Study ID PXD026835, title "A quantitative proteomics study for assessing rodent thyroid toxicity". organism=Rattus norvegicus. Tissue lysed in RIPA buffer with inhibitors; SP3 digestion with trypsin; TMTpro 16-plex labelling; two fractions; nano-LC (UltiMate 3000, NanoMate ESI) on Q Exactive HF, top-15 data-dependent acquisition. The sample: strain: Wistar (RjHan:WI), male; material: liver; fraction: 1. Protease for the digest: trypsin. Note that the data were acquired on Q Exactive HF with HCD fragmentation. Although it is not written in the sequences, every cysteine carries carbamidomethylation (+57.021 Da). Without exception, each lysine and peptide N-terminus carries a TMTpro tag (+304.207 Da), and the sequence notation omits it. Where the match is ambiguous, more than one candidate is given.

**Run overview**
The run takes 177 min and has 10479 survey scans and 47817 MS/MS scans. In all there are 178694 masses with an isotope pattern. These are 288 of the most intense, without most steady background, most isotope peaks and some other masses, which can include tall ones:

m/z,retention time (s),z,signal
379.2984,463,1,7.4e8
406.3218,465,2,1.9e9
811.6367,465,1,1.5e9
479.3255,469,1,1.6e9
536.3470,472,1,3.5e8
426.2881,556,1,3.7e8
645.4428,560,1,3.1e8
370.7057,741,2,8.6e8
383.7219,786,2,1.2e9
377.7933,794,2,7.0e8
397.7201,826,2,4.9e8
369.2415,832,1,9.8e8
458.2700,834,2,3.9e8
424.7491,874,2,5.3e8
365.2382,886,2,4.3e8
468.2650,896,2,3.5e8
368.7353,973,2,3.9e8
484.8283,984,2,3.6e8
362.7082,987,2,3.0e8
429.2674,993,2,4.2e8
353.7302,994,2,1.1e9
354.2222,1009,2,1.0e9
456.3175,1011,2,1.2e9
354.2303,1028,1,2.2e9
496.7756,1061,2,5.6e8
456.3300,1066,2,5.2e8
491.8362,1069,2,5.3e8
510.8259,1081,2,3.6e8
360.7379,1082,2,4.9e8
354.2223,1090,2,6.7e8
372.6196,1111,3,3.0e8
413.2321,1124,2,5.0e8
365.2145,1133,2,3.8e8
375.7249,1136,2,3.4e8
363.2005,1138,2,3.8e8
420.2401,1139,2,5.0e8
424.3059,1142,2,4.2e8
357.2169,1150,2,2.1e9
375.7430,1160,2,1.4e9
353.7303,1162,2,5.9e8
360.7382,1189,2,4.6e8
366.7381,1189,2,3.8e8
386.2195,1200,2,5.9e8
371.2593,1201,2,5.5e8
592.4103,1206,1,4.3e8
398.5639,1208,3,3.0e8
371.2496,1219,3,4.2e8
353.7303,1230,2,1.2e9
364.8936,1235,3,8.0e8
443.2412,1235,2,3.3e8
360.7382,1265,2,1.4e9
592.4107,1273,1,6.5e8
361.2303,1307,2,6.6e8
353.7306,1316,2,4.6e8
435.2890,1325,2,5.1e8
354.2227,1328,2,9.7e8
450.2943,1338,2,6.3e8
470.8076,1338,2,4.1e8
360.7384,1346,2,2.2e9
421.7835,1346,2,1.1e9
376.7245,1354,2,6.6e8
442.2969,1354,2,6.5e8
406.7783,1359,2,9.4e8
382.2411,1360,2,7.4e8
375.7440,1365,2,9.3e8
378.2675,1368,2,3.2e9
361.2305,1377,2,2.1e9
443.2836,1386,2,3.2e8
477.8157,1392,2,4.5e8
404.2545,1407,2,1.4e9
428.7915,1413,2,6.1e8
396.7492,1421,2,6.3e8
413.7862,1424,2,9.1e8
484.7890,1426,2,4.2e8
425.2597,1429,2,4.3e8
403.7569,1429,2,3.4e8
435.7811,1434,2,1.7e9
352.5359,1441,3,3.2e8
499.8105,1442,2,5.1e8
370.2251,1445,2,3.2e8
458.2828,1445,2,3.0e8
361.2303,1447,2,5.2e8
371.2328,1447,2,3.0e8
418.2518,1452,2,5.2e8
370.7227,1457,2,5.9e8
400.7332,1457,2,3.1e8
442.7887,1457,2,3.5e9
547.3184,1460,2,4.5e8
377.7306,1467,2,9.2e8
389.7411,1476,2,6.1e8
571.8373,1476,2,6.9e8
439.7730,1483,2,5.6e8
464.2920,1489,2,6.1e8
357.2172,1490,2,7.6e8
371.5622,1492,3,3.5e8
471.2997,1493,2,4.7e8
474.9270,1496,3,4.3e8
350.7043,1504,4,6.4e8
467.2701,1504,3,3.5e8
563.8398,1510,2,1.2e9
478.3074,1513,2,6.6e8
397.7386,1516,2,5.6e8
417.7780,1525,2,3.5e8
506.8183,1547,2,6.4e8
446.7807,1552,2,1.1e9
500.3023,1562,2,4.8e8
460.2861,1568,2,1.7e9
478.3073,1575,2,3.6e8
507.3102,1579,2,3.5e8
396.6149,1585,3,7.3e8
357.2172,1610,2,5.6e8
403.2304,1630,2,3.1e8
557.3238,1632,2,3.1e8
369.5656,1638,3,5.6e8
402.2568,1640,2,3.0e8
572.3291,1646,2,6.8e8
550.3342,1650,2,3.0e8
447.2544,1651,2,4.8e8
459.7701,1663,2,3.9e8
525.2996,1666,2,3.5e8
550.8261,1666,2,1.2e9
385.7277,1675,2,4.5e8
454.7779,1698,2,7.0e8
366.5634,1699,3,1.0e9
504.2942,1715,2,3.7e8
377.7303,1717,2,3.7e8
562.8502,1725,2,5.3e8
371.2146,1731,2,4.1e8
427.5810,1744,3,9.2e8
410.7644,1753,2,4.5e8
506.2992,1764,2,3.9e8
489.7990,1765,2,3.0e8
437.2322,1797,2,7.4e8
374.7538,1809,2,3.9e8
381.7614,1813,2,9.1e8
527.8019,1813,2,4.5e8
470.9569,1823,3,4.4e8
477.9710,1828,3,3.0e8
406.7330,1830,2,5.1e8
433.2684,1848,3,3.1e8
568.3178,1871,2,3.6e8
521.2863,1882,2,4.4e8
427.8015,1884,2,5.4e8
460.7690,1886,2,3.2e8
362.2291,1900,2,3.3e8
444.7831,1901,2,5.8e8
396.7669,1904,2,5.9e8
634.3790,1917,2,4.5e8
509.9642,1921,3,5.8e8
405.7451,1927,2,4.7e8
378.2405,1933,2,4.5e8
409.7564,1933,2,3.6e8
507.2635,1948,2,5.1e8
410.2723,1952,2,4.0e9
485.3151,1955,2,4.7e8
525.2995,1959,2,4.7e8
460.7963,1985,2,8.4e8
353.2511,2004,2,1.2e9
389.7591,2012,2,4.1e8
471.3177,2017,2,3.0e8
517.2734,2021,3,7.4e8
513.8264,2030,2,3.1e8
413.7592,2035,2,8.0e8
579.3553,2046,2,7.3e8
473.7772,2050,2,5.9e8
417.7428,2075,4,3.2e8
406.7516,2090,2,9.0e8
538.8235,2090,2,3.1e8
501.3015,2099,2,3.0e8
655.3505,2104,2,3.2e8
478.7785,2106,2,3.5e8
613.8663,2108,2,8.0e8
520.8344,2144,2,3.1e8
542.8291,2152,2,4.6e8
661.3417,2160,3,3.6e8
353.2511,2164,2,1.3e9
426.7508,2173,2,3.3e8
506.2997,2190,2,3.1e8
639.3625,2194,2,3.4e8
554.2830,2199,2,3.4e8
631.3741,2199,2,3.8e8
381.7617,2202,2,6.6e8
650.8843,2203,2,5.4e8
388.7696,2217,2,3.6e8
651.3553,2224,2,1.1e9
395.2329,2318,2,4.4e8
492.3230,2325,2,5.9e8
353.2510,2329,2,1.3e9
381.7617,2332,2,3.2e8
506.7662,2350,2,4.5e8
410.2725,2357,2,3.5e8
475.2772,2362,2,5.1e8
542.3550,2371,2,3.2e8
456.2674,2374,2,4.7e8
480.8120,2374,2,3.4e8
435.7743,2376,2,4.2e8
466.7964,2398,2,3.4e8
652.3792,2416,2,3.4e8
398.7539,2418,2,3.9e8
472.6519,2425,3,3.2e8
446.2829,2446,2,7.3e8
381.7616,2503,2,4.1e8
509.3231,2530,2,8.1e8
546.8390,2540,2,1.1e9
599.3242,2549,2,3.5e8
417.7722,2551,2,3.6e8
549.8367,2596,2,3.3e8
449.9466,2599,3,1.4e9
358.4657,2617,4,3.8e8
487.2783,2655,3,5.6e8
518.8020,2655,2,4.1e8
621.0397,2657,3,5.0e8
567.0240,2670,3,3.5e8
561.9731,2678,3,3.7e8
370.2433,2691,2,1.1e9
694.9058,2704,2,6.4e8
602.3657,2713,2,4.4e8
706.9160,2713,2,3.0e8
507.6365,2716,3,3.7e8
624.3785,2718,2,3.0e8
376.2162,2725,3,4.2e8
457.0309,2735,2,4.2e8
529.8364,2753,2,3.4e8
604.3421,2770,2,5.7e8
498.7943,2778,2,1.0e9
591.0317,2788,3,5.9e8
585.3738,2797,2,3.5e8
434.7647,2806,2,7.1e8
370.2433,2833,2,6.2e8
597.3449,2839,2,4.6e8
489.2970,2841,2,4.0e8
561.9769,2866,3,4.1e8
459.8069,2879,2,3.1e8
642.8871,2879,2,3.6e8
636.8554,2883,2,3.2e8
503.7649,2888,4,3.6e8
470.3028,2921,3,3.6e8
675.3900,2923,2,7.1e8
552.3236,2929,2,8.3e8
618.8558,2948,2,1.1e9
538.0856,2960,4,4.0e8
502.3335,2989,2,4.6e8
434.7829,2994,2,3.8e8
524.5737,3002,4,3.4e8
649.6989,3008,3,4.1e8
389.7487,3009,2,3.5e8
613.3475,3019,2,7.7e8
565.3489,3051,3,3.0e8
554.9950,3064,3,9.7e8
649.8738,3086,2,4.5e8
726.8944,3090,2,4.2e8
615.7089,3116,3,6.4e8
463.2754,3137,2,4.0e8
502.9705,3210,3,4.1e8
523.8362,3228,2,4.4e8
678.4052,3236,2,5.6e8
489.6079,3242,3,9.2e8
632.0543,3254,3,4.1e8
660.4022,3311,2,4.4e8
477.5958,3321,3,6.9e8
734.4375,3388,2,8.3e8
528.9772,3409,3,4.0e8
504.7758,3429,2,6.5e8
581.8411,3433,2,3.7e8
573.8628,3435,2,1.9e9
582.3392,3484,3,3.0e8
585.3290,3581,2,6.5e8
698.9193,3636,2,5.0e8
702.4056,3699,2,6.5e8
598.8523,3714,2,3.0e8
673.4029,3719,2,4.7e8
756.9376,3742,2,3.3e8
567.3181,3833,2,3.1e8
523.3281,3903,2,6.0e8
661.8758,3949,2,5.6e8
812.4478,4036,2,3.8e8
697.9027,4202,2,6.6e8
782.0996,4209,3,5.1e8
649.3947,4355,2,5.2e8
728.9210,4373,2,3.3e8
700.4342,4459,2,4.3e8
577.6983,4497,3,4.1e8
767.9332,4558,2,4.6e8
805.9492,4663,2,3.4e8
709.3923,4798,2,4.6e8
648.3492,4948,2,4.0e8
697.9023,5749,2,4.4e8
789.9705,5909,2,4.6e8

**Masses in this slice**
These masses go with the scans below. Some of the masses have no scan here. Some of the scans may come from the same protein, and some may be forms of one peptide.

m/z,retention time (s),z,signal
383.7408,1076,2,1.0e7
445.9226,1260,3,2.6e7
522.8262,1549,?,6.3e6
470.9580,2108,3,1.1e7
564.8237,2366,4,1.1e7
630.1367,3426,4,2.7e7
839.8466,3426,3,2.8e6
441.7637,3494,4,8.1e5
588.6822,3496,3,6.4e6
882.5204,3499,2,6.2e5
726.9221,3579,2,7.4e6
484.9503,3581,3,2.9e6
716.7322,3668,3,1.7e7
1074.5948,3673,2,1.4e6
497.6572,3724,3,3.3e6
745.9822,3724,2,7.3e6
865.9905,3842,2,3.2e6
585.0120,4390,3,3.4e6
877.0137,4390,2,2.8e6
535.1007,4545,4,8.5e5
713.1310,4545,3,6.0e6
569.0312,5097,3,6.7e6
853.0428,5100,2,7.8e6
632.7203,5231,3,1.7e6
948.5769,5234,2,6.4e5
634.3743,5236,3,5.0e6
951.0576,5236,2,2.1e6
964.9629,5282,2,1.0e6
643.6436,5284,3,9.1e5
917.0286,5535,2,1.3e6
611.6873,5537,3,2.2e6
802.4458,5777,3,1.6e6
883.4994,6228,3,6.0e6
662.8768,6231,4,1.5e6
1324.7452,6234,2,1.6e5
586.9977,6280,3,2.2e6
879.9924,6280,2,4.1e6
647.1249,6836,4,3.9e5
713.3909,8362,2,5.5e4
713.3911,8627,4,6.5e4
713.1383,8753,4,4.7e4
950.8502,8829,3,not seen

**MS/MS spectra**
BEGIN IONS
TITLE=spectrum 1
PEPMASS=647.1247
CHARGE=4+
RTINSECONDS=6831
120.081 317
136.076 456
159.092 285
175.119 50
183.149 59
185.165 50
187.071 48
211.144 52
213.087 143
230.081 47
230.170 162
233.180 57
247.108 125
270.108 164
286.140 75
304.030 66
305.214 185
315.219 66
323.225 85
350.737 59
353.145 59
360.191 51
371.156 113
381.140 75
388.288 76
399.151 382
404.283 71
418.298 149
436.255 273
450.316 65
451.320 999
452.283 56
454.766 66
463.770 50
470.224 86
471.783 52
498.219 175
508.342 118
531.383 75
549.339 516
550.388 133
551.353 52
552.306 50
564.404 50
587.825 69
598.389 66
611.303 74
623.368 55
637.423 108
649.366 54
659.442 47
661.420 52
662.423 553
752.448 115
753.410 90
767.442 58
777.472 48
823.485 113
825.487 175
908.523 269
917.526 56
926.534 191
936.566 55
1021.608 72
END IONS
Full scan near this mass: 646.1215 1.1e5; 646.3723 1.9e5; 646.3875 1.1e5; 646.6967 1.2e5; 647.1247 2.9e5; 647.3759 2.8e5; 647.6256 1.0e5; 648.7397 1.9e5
Peak labels: y1 451.32; y2 550.39; y3 637.42; y4 752.45; y5 823.49; y6 936.57; b1 436.26; b2 549.34; b3 662.42; b4 825.49; b5 926.53; b5-H2O 908.52; b6-H2O 1021.61; internal LP-CO 183.15; internal GE 187.07; internal LP 211.14; internal PD 213.09; internal PDG 270.11; internal GEV 286.14; internal PDGE 399.15; internal PDGEV 498.22; internal PDGEVI 611.30; imm(Y) 136.08; tag ion 305.21
Peptide call: MLIYTILPDGEVIADSVK (99%)

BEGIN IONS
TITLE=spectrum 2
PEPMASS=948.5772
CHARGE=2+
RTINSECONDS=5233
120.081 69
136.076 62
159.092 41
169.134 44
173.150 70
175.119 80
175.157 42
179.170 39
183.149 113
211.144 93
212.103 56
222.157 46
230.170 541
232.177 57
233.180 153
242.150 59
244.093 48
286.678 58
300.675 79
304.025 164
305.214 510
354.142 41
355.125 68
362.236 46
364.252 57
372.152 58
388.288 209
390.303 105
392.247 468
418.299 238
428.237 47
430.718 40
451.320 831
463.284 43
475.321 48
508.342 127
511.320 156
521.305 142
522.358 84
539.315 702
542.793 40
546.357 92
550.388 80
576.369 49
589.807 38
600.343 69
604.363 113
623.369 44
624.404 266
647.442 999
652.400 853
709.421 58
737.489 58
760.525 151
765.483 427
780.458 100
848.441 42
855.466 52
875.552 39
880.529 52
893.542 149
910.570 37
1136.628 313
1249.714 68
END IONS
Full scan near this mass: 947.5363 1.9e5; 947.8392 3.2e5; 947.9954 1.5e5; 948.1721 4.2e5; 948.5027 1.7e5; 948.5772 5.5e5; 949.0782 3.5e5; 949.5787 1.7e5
Peak labels: y1 451.32; y2 550.39; y3 647.44; y4 760.53; y5 875.55; b1 392.25; b2 539.32; b3 652.40; b4 765.48; b5 893.54; b7 1136.63; b8 1249.71; b2-H2O 521.31; a1 364.25; a2 511.32; a3 624.40; a4 737.49; internal IP-CO 183.15; internal IP 211.14; internal IQ 242.15; internal QD 244.09; internal QQD 372.15; imm(F) 120.08; tag ion 305.21
Peptide call: SFIIQQDIPVK (99%)

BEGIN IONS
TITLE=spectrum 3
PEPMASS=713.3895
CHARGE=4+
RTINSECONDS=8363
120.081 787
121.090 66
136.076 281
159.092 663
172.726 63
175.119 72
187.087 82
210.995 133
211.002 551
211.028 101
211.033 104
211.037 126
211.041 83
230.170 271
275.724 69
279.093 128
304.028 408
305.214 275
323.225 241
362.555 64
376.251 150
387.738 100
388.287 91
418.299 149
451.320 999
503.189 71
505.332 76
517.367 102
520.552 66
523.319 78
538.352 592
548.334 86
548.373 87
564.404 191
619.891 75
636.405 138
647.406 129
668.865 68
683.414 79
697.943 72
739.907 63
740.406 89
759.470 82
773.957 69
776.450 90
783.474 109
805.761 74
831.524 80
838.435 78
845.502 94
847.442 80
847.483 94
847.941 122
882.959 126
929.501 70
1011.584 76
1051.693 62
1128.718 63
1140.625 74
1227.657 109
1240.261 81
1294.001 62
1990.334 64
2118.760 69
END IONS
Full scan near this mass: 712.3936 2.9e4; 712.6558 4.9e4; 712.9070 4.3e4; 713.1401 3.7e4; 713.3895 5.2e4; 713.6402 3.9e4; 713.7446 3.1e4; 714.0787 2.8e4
Peak labels: y1 451.32; y2 538.35; b1 376.25; b2 523.32; b3 636.41; b4 783.47; b6 1011.58; b7 1140.63; b8 1227.66; b12++ 847.44; b13++ 882.96; b12-H2O++ 838.44; imm(F) 120.08; imm(W) 159.09; tag ion 305.21; b12++ iso1 847.94
Peptide call: AFIFIDESHITDAFTWLSK with an M+1 precursor (99%)

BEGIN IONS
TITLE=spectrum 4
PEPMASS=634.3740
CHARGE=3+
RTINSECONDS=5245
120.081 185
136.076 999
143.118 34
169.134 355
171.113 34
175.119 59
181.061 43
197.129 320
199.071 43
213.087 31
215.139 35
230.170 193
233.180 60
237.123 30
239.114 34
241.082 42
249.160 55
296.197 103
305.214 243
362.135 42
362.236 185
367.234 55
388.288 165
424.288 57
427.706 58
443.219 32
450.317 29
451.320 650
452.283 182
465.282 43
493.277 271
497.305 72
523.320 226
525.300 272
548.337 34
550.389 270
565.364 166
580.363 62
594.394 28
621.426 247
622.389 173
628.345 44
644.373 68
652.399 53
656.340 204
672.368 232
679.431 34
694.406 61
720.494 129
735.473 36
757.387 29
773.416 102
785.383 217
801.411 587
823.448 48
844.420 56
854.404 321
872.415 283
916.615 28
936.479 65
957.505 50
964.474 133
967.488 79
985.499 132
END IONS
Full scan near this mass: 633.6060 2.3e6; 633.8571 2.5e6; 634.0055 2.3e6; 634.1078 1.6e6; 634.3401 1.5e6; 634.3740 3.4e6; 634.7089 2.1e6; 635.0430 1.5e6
Peak labels: y1 451.32; y2 550.39; y3 621.43; y4 720.49; y6 916.62; b1 362.24; b2 493.28; b3 656.34; b4 785.38; b5 872.42; b6 985.50; b5-H2O 854.40; b6-H2O 967.49; a2 465.28; a3 628.35; a4 757.39; a5 844.42; a6 957.51; internal VA-CO 143.12; internal PV-CO 169.13; internal VA 171.11; internal PV 197.13; internal PVV 296.20; internal PVVA 367.23; imm(Y) 136.08; tag ion 305.21
Peptide call: GMYESLPVVAVK (99%)

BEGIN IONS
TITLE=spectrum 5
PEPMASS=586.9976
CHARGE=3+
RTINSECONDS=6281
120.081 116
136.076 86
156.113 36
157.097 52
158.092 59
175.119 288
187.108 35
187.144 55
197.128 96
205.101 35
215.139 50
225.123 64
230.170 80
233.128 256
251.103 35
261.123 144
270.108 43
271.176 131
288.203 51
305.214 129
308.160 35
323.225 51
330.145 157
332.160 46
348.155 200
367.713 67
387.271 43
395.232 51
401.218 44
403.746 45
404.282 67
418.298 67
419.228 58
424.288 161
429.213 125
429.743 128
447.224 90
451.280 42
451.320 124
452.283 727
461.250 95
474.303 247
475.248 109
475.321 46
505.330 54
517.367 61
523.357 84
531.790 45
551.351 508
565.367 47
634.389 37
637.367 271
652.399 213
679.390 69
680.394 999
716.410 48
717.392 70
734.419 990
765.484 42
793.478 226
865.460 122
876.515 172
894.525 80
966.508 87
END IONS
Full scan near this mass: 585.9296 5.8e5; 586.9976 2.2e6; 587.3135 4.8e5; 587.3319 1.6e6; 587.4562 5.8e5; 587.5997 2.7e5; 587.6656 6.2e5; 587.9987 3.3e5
Peak labels: y1 175.12; y2 288.20; y3 387.27; y4 474.30; y5 637.37; y6 734.42; y6++ 367.71; y7 865.46; y8 966.51; b1 452.28; b2 551.35; b3 680.39; b4 793.48; b5 894.53; y1-NH3 158.09; y2-NH3 271.18; y6-H2O 716.41; y6-NH3 717.39; y8-NH3++ 475.25; y9-NH3++ 531.79; b5-H2O 876.52; a1 424.29; a2 523.36; a3 652.40; a4 765.48; internal SV 187.11; internal LT-CO 187.14; internal LT-H2O 197.13; internal LT 215.14; internal PY-CO 233.13; internal YS 251.10; internal PY 261.12; internal PYS-H2O 330.15; internal PYS 348.16; internal PYSV 447.22; imm(F) 120.08; imm(Y) 136.08; tag ion 305.21
Peptide call: FVELTMPYSVIR (99%)

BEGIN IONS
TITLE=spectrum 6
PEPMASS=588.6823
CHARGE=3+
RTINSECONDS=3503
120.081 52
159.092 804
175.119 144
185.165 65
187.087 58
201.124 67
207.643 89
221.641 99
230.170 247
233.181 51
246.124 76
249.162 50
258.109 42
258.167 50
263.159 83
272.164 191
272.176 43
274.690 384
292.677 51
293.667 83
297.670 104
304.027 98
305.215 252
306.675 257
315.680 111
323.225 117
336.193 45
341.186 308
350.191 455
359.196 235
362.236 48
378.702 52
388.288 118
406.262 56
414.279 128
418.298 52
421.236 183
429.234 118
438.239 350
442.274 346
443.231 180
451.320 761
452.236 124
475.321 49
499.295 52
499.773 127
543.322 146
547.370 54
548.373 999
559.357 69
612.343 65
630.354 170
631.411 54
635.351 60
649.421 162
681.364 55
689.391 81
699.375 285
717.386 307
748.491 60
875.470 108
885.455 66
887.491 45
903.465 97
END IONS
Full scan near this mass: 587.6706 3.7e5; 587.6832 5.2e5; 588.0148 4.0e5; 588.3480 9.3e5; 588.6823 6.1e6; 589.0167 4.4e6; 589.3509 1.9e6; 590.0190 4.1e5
Peak labels: y1 451.32; y2 548.37; y2++ 274.69; y3 649.42; y4 748.49; b1 442.27; b1++ 221.64; b2 543.32; b2++ 272.16; b3 630.35; b3++ 315.68; b4 717.39; b4++ 359.20; b5 903.47; b5++ 452.24; y3-H2O 631.41; b2-H2O++ 263.16; b3-H2O 612.34; b3-H2O++ 306.68; b4-H2O 699.38; b4-H2O++ 350.19; b5-H2O 885.46; b5-H2O++ 443.23; b6-H2O++ 499.77; a1 414.28; a4 689.39; a5 875.47; internal VT 201.12; imm(W) 159.09; tag ion 305.22
Peptide call: HTSSWLVTPK (99%)

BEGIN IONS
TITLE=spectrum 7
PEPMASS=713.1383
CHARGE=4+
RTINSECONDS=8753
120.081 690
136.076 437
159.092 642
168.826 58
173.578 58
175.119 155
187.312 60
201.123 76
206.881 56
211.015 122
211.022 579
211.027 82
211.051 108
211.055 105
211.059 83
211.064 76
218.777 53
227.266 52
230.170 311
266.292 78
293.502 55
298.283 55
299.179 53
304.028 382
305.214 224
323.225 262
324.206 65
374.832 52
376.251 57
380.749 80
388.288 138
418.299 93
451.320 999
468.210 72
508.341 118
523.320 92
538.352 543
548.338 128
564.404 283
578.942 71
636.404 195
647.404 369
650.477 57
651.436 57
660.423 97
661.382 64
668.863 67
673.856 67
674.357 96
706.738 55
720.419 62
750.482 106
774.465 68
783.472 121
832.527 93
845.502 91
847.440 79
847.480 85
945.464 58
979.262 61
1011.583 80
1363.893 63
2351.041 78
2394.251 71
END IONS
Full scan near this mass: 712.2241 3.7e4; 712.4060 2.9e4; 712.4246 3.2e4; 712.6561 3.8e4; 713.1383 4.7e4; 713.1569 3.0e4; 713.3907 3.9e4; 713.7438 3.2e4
Peak labels: y1 451.32; y2 538.35; y3 651.44; b1 376.25; b2 523.32; b3 636.40; b4 783.47; b6 1011.58; b12++ 847.44; b9-H2O++ 673.86; imm(F) 120.08; imm(W) 159.09; tag ion 305.21; b9-H2O++ iso1 674.36
Peptide call: AFIFIDESHITDAFTWLSK (95%)

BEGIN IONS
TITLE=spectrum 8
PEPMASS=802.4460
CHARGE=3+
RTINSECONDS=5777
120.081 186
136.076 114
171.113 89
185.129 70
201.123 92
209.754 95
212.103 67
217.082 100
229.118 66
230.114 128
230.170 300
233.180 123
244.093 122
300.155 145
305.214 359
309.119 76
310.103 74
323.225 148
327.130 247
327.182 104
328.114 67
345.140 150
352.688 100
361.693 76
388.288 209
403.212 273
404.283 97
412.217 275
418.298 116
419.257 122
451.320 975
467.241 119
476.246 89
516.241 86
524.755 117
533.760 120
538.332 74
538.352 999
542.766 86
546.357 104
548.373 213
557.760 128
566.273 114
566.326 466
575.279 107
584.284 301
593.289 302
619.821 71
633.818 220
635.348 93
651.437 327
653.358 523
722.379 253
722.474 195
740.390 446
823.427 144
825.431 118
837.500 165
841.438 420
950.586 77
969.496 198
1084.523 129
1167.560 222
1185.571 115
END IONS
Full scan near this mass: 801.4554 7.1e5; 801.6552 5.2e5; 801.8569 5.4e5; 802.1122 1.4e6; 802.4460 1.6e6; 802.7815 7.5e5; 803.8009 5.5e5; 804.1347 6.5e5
Peak labels: y1 451.32; y2 538.35; y3 651.44; y4 722.47; y5 837.50; y6 950.59; b2 419.26; b3 566.33; b4 653.36; b5 740.39; b6 841.44; b7 969.50; b8 1084.52; b9 1185.57; b4-H2O 635.35; b5-H2O 722.38; b6-H2O 823.43; b9-H2O 1167.56; a3 538.33; internal VA 171.11; internal AL 185.13; internal TV 201.12; internal TQ-H2O 212.10; internal DT 217.08; internal LD 229.12; internal TQ 230.11; internal QD 244.09; internal ALD 300.16; internal TQD-H2O 327.13; internal TQD 345.14; imm(F) 120.08; tag ion 305.21
Peptide call: GGFSSTQDTVVALDALSK with an M+1 precursor (99%)

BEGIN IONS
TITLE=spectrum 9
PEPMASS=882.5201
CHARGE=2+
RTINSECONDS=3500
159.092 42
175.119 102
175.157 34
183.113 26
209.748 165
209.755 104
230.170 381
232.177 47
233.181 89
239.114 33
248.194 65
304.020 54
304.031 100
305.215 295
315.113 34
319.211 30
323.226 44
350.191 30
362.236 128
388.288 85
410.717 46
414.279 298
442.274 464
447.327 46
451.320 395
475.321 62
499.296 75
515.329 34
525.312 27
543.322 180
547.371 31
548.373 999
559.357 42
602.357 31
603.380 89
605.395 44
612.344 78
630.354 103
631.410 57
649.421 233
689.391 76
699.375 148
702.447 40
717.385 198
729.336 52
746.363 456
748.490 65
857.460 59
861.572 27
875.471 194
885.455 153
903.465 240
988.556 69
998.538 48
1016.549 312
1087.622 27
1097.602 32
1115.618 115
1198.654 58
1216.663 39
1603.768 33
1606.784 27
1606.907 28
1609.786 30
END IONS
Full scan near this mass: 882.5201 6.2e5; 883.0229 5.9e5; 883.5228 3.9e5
The same neutral mass as scan 6, in a different charge state and at about the same time. Shared peaks include that scan's b2, b3, b4, b5, y1, y2, y3 and y4.
Peak labels: y1 451.32; y2 548.37; y3 649.42; y4 748.49; y5 861.57; b1 442.27; b2 543.32; b3 630.35; b4 717.39; b5 903.47; b6 1016.55; b7 1115.62; b8 1216.66; y3-H2O 631.41; b2-H2O 525.31; b3-H2O 612.34; b4-H2O 699.38; b5-H2O 885.46; b6-H2O 998.54; b7-H2O 1097.60; b8-H2O 1198.65; a1 414.28; a2 515.33; a3 602.36; a4 689.39; a5 875.47; a6 988.56; a7 1087.62; imm(W) 159.09; tag ion 305.22
Peptide call: HTSSWLVTPK (99%)

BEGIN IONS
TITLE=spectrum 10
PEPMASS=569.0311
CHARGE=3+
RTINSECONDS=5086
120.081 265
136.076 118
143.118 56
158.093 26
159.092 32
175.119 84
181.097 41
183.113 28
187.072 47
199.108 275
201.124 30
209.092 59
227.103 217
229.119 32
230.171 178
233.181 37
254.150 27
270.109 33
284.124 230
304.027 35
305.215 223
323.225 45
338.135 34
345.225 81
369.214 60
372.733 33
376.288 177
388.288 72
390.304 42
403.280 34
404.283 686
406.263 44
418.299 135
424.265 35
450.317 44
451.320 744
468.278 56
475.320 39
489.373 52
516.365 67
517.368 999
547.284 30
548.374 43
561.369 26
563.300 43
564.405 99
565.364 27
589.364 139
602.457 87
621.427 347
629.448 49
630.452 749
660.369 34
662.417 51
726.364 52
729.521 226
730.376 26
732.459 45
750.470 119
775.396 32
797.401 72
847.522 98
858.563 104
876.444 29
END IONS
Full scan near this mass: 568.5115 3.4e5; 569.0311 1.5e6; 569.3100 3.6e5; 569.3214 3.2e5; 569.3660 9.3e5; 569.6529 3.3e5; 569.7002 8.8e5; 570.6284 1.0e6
Peak labels: y1 451.32; y2 564.41; y3 621.43; y4 750.47; y5 847.52; y5++ 424.27; b1 404.28; b2 517.37; b3 630.45; b4 729.52; b5 858.56; y4-H2O 732.46; a1 376.29; a2 489.37; a3 602.46; internal EG 187.07; internal EP-CO 199.11; internal VE-CO 201.12; internal EP-H2O 209.09; internal EP 227.10; internal VE 229.12; internal PEG 284.12; tag ion 305.22
Peptide call: VLIVEPEGIK (99%)

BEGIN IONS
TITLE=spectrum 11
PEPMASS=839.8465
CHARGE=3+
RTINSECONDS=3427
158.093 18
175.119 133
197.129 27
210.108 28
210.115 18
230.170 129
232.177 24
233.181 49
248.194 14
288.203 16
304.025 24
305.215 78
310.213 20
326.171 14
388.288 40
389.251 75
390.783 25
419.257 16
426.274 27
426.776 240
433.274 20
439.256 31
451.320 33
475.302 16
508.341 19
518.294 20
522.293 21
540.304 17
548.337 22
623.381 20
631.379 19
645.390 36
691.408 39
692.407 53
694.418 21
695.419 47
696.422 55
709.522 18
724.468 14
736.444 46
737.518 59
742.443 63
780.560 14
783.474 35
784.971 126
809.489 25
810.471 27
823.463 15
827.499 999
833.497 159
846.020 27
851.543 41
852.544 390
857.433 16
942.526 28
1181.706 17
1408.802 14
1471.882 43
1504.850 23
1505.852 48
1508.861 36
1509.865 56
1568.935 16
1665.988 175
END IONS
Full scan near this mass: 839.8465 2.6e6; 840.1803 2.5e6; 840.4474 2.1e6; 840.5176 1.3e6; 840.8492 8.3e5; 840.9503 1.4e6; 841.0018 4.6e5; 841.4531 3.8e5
Peak labels: y1 175.12; y2 288.20; y3 389.25; y4 518.29; y5 631.38; y7 827.50; y8 942.53; y10 1471.88; y10++ 736.44; y11 1568.94; y11++ 784.97; y12 1665.99; y12++ 833.50; b1 737.52; b2 852.54; b2++ 426.78; b3++ 475.30; b7++ 846.02; y1-NH3 158.09; y7-H2O 809.49; y7-NH3 810.47; a1 709.52; internal PV 197.13; internal PVI 310.21; internal PVIE 439.26; internal PVIET 540.30; internal KD 548.34; internal PKD 645.39; internal PPPK 724.47; internal PPKD 742.44; tag ion 305.22
Peptide call: KDPPPKDPVIETIR (99%)

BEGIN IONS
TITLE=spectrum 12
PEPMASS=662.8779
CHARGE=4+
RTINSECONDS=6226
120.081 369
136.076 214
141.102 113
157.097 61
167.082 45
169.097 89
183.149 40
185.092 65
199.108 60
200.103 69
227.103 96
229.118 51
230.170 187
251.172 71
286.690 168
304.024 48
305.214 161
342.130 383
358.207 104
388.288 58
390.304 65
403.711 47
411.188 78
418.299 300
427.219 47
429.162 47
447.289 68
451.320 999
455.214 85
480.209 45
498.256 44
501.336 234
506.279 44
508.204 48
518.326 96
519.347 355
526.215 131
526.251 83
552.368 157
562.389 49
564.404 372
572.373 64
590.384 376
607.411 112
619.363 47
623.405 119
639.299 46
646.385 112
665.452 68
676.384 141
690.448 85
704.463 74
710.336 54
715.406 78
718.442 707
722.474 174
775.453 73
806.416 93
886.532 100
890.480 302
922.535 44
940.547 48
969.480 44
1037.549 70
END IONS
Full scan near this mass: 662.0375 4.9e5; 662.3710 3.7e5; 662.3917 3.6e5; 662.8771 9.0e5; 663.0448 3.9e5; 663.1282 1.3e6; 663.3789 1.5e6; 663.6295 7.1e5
Peak labels: y1 451.32; y2 564.40; y3 665.45; y4 722.47; y6 940.55; b1 418.30; b2 519.35; b3 590.38; b4 718.44; b6 886.53; y4-H2O 704.46; y6-H2O 922.54; b2-H2O 501.34; b3-H2O 572.37; a1 390.30; a3 562.39; a4 690.45; internal PA-CO 141.10; internal PS-CO 157.10; internal PS-H2O 167.08; internal PA 169.10; internal PS 185.09; internal PE-CO 199.11; internal AQ 200.10; internal PE 227.10; internal DL 229.12; internal PED 342.13; internal PSPE 411.19; internal SPED 429.16; internal PEDL 455.21; internal PSPED 526.22; internal PEDLA 526.25; internal PSPEDL 639.30; tag ion 305.21
Peptide call: LTAQPAPSPEDLALSMGTIK (99%)

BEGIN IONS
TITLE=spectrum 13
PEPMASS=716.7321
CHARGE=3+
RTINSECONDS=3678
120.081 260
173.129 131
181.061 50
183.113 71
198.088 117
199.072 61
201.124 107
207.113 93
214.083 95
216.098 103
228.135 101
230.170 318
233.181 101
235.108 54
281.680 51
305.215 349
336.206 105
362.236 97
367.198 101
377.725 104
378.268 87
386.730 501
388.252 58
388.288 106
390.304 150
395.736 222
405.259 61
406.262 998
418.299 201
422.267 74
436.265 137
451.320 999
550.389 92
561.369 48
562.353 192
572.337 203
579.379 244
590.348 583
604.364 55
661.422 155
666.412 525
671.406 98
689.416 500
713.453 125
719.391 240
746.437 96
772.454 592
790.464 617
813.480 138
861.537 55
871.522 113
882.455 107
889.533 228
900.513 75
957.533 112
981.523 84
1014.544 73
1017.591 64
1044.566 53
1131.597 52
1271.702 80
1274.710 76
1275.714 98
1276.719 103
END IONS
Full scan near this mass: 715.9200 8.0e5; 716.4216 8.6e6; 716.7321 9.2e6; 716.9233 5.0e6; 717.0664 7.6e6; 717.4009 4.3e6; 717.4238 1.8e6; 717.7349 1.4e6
Peak labels: y1 451.32; y2 579.38; y3 666.41; y4 813.48; y5 900.51; y6 957.53; y7 1044.57; y8 1131.60; b1 406.26; b3 590.35; b4 689.42; b5 790.46; b6 889.53; b7 1017.59; y2-H2O 561.37; y2-NH3++ 281.68; b3-H2O 572.34; b4-H2O 671.41; b5-H2O 772.45; b6-H2O 871.52; a1 378.27; a3 562.35; a4 661.42; a6 861.54; internal VT-CO 173.13; internal VT-H2O 183.11; internal QS-H2O 198.09; internal VT 201.12; internal SF-CO 207.11; internal QS 216.10; internal VQ 228.14; internal SF 235.11; imm(F) 120.08; tag ion 305.22
Peptide call: TPSVTVQSSGSFSQK (99%)

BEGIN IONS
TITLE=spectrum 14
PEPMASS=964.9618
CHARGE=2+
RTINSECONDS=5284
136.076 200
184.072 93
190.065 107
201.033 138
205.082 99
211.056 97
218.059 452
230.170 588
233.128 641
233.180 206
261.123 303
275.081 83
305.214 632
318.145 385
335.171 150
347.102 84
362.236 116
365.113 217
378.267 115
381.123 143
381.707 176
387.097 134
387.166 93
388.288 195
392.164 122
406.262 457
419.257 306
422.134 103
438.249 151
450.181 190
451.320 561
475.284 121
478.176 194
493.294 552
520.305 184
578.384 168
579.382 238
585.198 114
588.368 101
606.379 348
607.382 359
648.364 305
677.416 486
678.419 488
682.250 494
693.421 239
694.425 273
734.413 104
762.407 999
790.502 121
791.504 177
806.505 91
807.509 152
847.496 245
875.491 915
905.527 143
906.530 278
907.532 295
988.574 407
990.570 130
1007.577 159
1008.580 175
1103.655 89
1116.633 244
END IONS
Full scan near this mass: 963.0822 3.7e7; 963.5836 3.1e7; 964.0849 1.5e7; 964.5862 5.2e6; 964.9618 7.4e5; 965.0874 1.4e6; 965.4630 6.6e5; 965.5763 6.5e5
Peak labels: y2 205.08; y3 365.11; y4 422.13; y5 585.20; y6 682.25; b1 419.26; b2 520.31; b3 648.36; b4 762.41; b5 875.49; b6 988.57; b7 1116.63; y3-H2O 347.10; a4 734.41; a5 847.50; internal GCG 275.08; internal PYG 318.15; internal YGC 381.12; internal MPY 392.16; internal PYGC 478.18; imm(Y) 136.08; tag ion 305.21
Peptide call: NTQNLIQMPYGCGE (90%) / NTQNLLQMPYGCGE (5%)
The I/L forms fit the peaks equally well.

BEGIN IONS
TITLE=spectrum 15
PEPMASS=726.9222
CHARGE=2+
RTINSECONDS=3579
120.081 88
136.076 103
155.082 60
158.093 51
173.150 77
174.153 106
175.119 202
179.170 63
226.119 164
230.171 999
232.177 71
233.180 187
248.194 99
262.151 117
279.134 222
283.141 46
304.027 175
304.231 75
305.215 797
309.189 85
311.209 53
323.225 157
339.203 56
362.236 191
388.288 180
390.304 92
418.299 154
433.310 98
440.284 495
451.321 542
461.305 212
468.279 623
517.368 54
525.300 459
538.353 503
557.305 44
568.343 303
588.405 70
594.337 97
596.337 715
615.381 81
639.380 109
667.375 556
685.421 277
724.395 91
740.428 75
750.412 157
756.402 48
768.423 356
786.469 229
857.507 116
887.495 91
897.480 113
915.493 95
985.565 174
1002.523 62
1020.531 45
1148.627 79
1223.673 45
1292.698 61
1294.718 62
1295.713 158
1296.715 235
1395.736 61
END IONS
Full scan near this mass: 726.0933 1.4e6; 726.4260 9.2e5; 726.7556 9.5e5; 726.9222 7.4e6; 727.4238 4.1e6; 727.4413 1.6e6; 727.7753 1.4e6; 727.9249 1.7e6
Peak labels: y1 451.32; y2 538.35; y3 685.42; y4 786.47; y5 857.51; y7 985.57; b1 468.28; b2 525.30; b3 596.34; b4 667.38; b5 768.42; b6 915.49; b7 1002.52; y1-H2O 433.31; b5-H2O 750.41; b6-H2O 897.48; a1 440.28; a3 568.34; a4 639.38; a5 740.43; a6 887.50; imm(F) 120.08; imm(Y) 136.08; tag ion 305.22
Peptide call: YGAATFSK (99%)

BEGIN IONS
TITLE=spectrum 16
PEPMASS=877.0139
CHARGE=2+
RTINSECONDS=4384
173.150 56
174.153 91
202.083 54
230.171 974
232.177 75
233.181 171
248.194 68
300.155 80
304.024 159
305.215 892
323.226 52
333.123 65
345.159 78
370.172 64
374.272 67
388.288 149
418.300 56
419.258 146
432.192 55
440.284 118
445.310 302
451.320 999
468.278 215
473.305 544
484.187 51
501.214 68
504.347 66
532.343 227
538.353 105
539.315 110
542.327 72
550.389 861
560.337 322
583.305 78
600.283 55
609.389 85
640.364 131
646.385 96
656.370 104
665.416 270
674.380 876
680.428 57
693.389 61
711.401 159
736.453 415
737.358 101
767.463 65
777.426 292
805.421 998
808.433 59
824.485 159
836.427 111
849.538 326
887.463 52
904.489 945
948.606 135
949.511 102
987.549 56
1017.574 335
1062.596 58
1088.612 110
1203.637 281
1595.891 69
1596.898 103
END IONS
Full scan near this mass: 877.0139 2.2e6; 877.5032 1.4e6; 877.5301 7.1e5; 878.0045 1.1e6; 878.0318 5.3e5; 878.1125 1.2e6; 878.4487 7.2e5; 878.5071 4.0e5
Peak labels: y1 451.32; y2 550.39; y3 665.42; y4 736.45; y5 849.54; y6 948.61; b2 473.31; b3 560.34; b4 674.38; b5 805.42; b6 904.49; b7 1017.57; b8 1088.61; b9 1203.64; b3-H2O 542.33; b4-H2O 656.37; b6-NH3 887.46; a1 374.27; a2 445.31; a3 532.34; a4 646.39; a5 777.43; internal SN 202.08; internal IAD 300.16; internal SNM 333.12; internal NMV 345.16; internal SNMV 432.19; tag ion 305.22
Peptide call: PASNMVIADVK (99%)

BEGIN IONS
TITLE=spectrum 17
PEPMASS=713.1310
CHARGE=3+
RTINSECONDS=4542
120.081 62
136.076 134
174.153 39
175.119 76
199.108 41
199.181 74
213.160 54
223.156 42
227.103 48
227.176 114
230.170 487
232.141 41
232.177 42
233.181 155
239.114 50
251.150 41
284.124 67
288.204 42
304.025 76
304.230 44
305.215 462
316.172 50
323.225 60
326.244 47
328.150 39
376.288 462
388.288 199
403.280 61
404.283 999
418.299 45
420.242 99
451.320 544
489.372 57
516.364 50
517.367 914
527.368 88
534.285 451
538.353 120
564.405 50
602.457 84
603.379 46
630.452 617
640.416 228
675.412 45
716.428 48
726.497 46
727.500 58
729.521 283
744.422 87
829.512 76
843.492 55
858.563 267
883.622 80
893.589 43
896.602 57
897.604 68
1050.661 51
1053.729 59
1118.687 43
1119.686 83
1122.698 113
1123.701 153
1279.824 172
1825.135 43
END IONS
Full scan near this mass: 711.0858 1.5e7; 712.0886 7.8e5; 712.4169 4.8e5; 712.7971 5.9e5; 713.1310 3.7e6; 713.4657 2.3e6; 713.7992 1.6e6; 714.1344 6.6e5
Against scan 10, this peptide measures about 432.30 Da heavier. Recurring here: that scan's b1, b2, b3, b4, b5 and y1. Shifted by that mass, divided by the ion's charge: scan 10's y3 to 1053.73 (y4 here), y5 to 1279.82 (y6 here), y5++ to 640.42 (y6++ here).
Peak labels: y1 451.32; y2 883.62; y4 1053.73; y4++ 527.37; y6 1279.82; y6++ 640.42; b1 404.28; b2 517.37; b3 630.45; b4 729.52; b5 858.56; a1 376.29; a2 489.37; a3 602.46; internal EP-CO 199.11; internal LI-CO 199.18; internal IV 213.16; internal EP 227.10; internal LI 227.18; internal PEG 284.12; internal LIV 326.24; internal PEGIK 829.51; tag ion 305.22
Peptide call: VLIVEPEGIKK (99%)

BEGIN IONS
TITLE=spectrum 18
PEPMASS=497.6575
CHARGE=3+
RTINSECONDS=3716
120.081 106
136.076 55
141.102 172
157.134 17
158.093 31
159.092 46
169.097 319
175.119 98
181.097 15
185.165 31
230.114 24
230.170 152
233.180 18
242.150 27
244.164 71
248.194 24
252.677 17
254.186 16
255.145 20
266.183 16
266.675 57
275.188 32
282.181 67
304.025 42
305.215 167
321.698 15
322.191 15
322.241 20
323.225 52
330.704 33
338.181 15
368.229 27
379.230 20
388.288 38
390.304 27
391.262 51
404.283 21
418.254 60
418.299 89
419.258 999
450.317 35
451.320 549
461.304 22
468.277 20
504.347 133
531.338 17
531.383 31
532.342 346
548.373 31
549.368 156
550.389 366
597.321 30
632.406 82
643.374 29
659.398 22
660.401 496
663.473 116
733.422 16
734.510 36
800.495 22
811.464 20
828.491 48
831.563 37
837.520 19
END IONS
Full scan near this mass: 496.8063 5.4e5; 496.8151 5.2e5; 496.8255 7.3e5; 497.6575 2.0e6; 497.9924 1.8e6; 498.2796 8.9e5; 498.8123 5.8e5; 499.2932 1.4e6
Peak labels: y1 451.32; y2 550.39; y3 663.47; y4 734.51; y5 831.56; b1 419.26; b2 532.34; b3 660.40; b5 828.49; b3-NH3 643.37; b5-NH3 811.46; a1 391.26; a2 504.35; a3 632.41; a5 800.50; internal PA-CO 141.10; internal PA 169.10; internal LQ 242.15; internal PAI 282.18; tag ion 305.22
Peptide call: NLQPAIVK (99%)

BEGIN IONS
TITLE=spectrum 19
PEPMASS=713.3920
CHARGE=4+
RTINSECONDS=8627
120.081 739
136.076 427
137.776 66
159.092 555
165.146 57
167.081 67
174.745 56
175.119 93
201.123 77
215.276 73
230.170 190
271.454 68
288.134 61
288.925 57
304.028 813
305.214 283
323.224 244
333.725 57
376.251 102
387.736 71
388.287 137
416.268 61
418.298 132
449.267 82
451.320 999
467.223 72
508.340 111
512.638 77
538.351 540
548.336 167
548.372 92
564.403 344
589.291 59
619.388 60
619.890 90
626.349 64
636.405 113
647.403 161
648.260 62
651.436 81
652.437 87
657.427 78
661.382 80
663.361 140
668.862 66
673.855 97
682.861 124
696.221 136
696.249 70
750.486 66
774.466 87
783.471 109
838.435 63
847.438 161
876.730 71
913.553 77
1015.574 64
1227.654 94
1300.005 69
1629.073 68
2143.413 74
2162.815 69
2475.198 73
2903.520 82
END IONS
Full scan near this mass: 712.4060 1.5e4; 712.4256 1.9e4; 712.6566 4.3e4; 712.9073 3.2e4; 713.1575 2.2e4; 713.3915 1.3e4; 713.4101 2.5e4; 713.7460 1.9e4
Peak labels: y1 451.32; y2 538.35; y3 651.44; b1 376.25; b3 636.41; b4 783.47; b8 1227.65; b9++ 682.86; b12++ 847.44; b9-H2O++ 673.86; b12-H2O++ 838.44; internal ESHI 467.22; imm(F) 120.08; imm(W) 159.09; tag ion 305.21; y3 iso1 652.44
Peptide call: AFIFIDESHITDAFTWLSK with an M+1 precursor (99%)

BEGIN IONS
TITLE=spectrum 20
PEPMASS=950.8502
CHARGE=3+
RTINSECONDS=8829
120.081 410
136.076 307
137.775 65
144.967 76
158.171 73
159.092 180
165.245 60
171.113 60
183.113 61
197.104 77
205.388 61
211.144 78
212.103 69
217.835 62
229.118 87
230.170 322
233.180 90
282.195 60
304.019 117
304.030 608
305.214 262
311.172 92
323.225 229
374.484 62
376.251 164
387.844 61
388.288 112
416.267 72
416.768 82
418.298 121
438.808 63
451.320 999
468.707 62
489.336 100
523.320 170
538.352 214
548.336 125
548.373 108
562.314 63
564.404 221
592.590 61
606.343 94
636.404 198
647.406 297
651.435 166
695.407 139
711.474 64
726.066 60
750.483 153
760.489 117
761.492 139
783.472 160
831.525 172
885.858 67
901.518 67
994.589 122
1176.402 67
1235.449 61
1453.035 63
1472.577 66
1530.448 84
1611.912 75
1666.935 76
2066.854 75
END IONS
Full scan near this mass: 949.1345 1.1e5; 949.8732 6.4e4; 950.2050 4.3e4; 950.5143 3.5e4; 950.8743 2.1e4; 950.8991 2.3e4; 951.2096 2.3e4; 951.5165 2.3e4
Peak labels: y1 451.32; y2 538.35; y3 651.44; b1 376.25; b2 523.32; b3 636.40; b4 783.47; imm(F) 120.08; imm(W) 159.09; tag ion 305.21
Peptide call: AFIFIDESHITDAFTWLSK with an M+1 precursor (85%) / something unlisted (15%)

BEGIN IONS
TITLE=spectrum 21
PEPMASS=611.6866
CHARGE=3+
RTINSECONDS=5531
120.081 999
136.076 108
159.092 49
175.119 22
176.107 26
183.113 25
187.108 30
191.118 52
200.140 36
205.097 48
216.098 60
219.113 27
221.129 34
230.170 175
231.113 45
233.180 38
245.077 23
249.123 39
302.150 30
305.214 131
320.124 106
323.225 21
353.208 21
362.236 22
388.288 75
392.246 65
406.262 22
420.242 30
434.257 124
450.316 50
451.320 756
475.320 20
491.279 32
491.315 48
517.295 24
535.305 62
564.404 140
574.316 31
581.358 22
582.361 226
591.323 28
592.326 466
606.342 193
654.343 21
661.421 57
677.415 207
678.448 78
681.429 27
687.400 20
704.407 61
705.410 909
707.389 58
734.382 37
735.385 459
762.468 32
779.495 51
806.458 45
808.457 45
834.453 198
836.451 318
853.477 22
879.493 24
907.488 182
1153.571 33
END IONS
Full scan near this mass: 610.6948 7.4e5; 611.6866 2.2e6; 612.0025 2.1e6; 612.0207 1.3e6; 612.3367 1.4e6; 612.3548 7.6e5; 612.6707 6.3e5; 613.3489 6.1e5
Peak labels: y1 451.32; y2 564.40; y3 678.45; y4 779.50; b1 434.26; b2 535.31; b3 592.33; b4 705.41; b5 836.45; b6 907.49; y3-NH3 661.42; y4-NH3 762.47; b2-H2O 517.30; b3-H2O 574.32; b4-H2O 687.40; a1 406.26; a4 677.42; a5 808.46; a6 879.49; internal AF-CO 191.12; internal TN 216.10; internal AF 219.11; internal FT-CO 221.13; internal FT-H2O 231.11; internal FT 249.12; imm(F) 120.08; tag ion 305.21
Peptide call: ETGLMAFTNLK (99%)
Probably mixed in: SVDEVFGDVMK (3+), giving b2 491.32; y2 582.36; b3 606.34; y3 681.43; b4 735.39; b5 834.45; y5 853.48; b8 1153.57

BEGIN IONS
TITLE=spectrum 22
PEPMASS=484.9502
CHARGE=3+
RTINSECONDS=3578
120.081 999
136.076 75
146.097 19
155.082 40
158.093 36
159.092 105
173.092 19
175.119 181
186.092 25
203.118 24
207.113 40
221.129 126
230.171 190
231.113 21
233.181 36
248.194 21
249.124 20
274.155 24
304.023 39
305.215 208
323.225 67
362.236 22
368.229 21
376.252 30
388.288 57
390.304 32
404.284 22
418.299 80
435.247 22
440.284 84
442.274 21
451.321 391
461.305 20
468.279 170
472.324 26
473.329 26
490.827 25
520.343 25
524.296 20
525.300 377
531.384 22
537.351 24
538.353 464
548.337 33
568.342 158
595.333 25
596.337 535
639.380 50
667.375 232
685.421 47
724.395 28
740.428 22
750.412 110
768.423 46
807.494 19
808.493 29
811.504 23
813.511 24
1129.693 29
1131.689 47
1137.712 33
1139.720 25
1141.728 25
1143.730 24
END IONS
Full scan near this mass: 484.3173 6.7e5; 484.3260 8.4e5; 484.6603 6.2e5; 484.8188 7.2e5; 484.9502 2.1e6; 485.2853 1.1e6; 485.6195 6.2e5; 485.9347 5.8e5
Same neutral mass as scan 15, in a different charge state and at about the same time. Recurring here: that scan's b1, b2, b3, b4, b5, y1, y2 and y3.
Peak labels: y1 451.32; y2 538.35; y3 685.42; b1 468.28; b2 525.30; b3 596.34; b4 667.38; b5 768.42; y2-H2O 520.34; b5-H2O 750.41; a1 440.28; a3 568.34; a4 639.38; a5 740.43; internal AT-H2O 155.08; internal AT 173.09; internal TF-CO 221.13; internal TF-H2O 231.11; internal TF 249.12; imm(F) 120.08; imm(Y) 136.08; tag ion 305.22
Peptide call: YGAATFSK (99%)

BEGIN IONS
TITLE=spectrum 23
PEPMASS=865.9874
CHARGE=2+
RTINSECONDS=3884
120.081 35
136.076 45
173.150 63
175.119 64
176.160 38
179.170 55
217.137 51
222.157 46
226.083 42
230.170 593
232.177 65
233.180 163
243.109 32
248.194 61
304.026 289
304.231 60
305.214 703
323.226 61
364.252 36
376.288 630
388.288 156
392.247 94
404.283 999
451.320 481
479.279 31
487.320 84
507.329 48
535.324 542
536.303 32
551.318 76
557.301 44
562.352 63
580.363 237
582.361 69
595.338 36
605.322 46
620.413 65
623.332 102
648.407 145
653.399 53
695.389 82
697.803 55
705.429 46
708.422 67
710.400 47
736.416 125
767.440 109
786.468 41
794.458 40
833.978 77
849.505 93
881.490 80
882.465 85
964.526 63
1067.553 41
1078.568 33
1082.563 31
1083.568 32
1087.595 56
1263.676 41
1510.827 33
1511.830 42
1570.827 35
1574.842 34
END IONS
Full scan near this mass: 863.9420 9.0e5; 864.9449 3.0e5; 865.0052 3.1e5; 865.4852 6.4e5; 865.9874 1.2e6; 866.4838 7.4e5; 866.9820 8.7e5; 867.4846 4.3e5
Peak labels: y1 451.32; y2 582.36; y3 653.40; y4 767.44; y5 882.47; b1 392.25; b2 479.28; b3 536.30; b4 623.33; b5 736.42; b6 849.51; b7 964.53; b8 1078.57; b4-H2O 605.32; a1 364.25; a4 595.34; a5 708.42; tag ion 305.21
Peptide call: SSGSLLN[Deamidated]NAMK (99%)

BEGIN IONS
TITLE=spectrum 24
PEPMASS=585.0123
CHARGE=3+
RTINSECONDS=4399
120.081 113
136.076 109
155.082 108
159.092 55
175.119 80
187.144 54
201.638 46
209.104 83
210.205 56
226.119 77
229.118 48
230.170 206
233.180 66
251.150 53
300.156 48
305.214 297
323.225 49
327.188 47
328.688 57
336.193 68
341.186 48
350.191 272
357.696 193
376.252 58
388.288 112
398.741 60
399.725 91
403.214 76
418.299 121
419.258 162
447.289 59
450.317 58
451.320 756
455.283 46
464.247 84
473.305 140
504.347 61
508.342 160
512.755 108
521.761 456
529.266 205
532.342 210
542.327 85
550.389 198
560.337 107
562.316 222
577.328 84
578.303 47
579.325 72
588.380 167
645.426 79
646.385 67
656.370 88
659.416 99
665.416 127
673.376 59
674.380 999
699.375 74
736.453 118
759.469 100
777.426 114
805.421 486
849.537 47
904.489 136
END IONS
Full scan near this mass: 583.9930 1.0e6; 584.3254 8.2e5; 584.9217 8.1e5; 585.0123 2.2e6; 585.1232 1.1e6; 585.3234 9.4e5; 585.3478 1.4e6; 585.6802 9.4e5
Same neutral mass as scan 16, in a different charge state and at about the same time. Shared peaks include scan 16's b4, b5, b6, y1, y2, y3, y4 and y5.
Peak labels: y1 451.32; y2 550.39; y3 665.42; y4 736.45; y5 849.54; b2 473.31; b3 560.34; b4 674.38; b5 805.42; b6 904.49; b3-H2O 542.33; b4-H2O 656.37; a3 532.34; a4 646.39; a5 777.43; internal IAD 300.16; tag ion 305.21
Peptide call: PASNMVIADVK (99%)

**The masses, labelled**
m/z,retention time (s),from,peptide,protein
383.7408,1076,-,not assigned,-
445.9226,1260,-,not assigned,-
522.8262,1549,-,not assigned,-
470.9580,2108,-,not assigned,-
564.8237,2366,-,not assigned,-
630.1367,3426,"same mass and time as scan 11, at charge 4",KDPPPKDPVIETIR,A1i3 (or a close relative)
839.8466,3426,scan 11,KDPPPKDPVIETIR,A1i3 (or a close relative)
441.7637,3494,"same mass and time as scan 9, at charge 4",HTSSWLVTPK,A1i3 (or a close relative)
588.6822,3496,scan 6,HTSSWLVTPK,A1i3 (or a close relative)
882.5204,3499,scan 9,HTSSWLVTPK,A1i3 (or a close relative)
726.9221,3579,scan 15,YGAATFSK,A1i3 (or a close relative)
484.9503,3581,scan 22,YGAATFSK,A1i3 (or a close relative)
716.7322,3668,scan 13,TPSVTVQSSGSFSQK,A1i3 (or a close relative)
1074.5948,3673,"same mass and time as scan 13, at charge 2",TPSVTVQSSGSFSQK,A1i3 (or a close relative)
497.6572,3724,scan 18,NLQPAIVK,A1i3 (or a close relative)
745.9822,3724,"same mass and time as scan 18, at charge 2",NLQPAIVK,A1i3 (or a close relative)
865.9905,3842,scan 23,SSGSLLN[Deamidated]NAMK,A1i3 (or a close relative)
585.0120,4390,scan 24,PASNMVIADVK,A1i3 (or a close relative)
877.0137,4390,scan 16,PASNMVIADVK,A1i3 (or a close relative)
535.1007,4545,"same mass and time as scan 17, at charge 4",VLIVEPEGIKK,A1i3 (or a close relative)
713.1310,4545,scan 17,VLIVEPEGIKK,A1i3 (or a close relative)
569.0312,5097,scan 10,VLIVEPEGIK,A1i3 (or a close relative)
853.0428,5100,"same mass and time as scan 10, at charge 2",VLIVEPEGIK,A1i3 (or a close relative)
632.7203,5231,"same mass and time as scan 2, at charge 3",SFIIQQDIPVK,A1i3 (or a close relative)
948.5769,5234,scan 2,SFIIQQDIPVK,A1i3 (or a close relative)
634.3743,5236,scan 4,GMYESLPVVAVK,A1i3
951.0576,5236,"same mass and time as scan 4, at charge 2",GMYESLPVVAVK,A1i3
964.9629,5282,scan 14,NTQNLIQMPYGCGE,A1i3 (or a close relative)
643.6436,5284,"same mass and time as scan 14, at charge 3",NTQNLIQMPYGCGE,A1i3 (or a close relative)
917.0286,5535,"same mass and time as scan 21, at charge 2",ETGLMAFTNLK,A1i3
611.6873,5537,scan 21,ETGLMAFTNLK,A1i3
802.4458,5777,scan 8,GGFSSTQDTVVALDALSK with an M+1 precursor,A1i3 (or a close relative)
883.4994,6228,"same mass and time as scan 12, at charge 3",LTAQPAPSPEDLALSMGTIK,A1i3 (or a close relative)
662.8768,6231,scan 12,LTAQPAPSPEDLALSMGTIK,A1i3 (or a close relative)
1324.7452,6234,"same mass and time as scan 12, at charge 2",LTAQPAPSPEDLALSMGTIK,A1i3 (or a close relative)
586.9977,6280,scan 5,FVELTMPYSVIR,A1i3 (or a close relative)
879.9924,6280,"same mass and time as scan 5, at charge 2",FVELTMPYSVIR,A1i3 (or a close relative)
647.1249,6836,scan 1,MLIYTILPDGEVIADSVK,A1i3 (or a close relative)
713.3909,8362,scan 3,AFIFIDESHITDAFTWLSK with an M+1 precursor,A1i3 (or a close relative)
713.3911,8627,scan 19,AFIFIDESHITDAFTWLSK with an M+1 precursor,A1i3 (or a close relative)
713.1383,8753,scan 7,AFIFIDESHITDAFTWLSK,A1i3 (or a close relative)
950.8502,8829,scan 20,AFIFIDESHITDAFTWLSK with an M+1 precursor,A1i3 (or a close relative)

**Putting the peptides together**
- Scans 1, 2, 3, 4, 5, 6, 7, 8, 9, 10, 11, 12, 13, 14, 15, 16, 17, 18, 19, 20, 21, 22, 23 and 24: 18 peptides of Alpha-1-inhibitor 3 (A1i3, P14046). These scans cover residues 540-557, 661-671, 701-712, 722-735, 796-807, 857-866, 905-915, 964-977, 1057-1075, 1085-1095, 1220-1239, 1249-1274, 1278-1292, 1377-1387 and 1433-1451 of its 1477 residues. 16 of the peptides could also come from a close relative.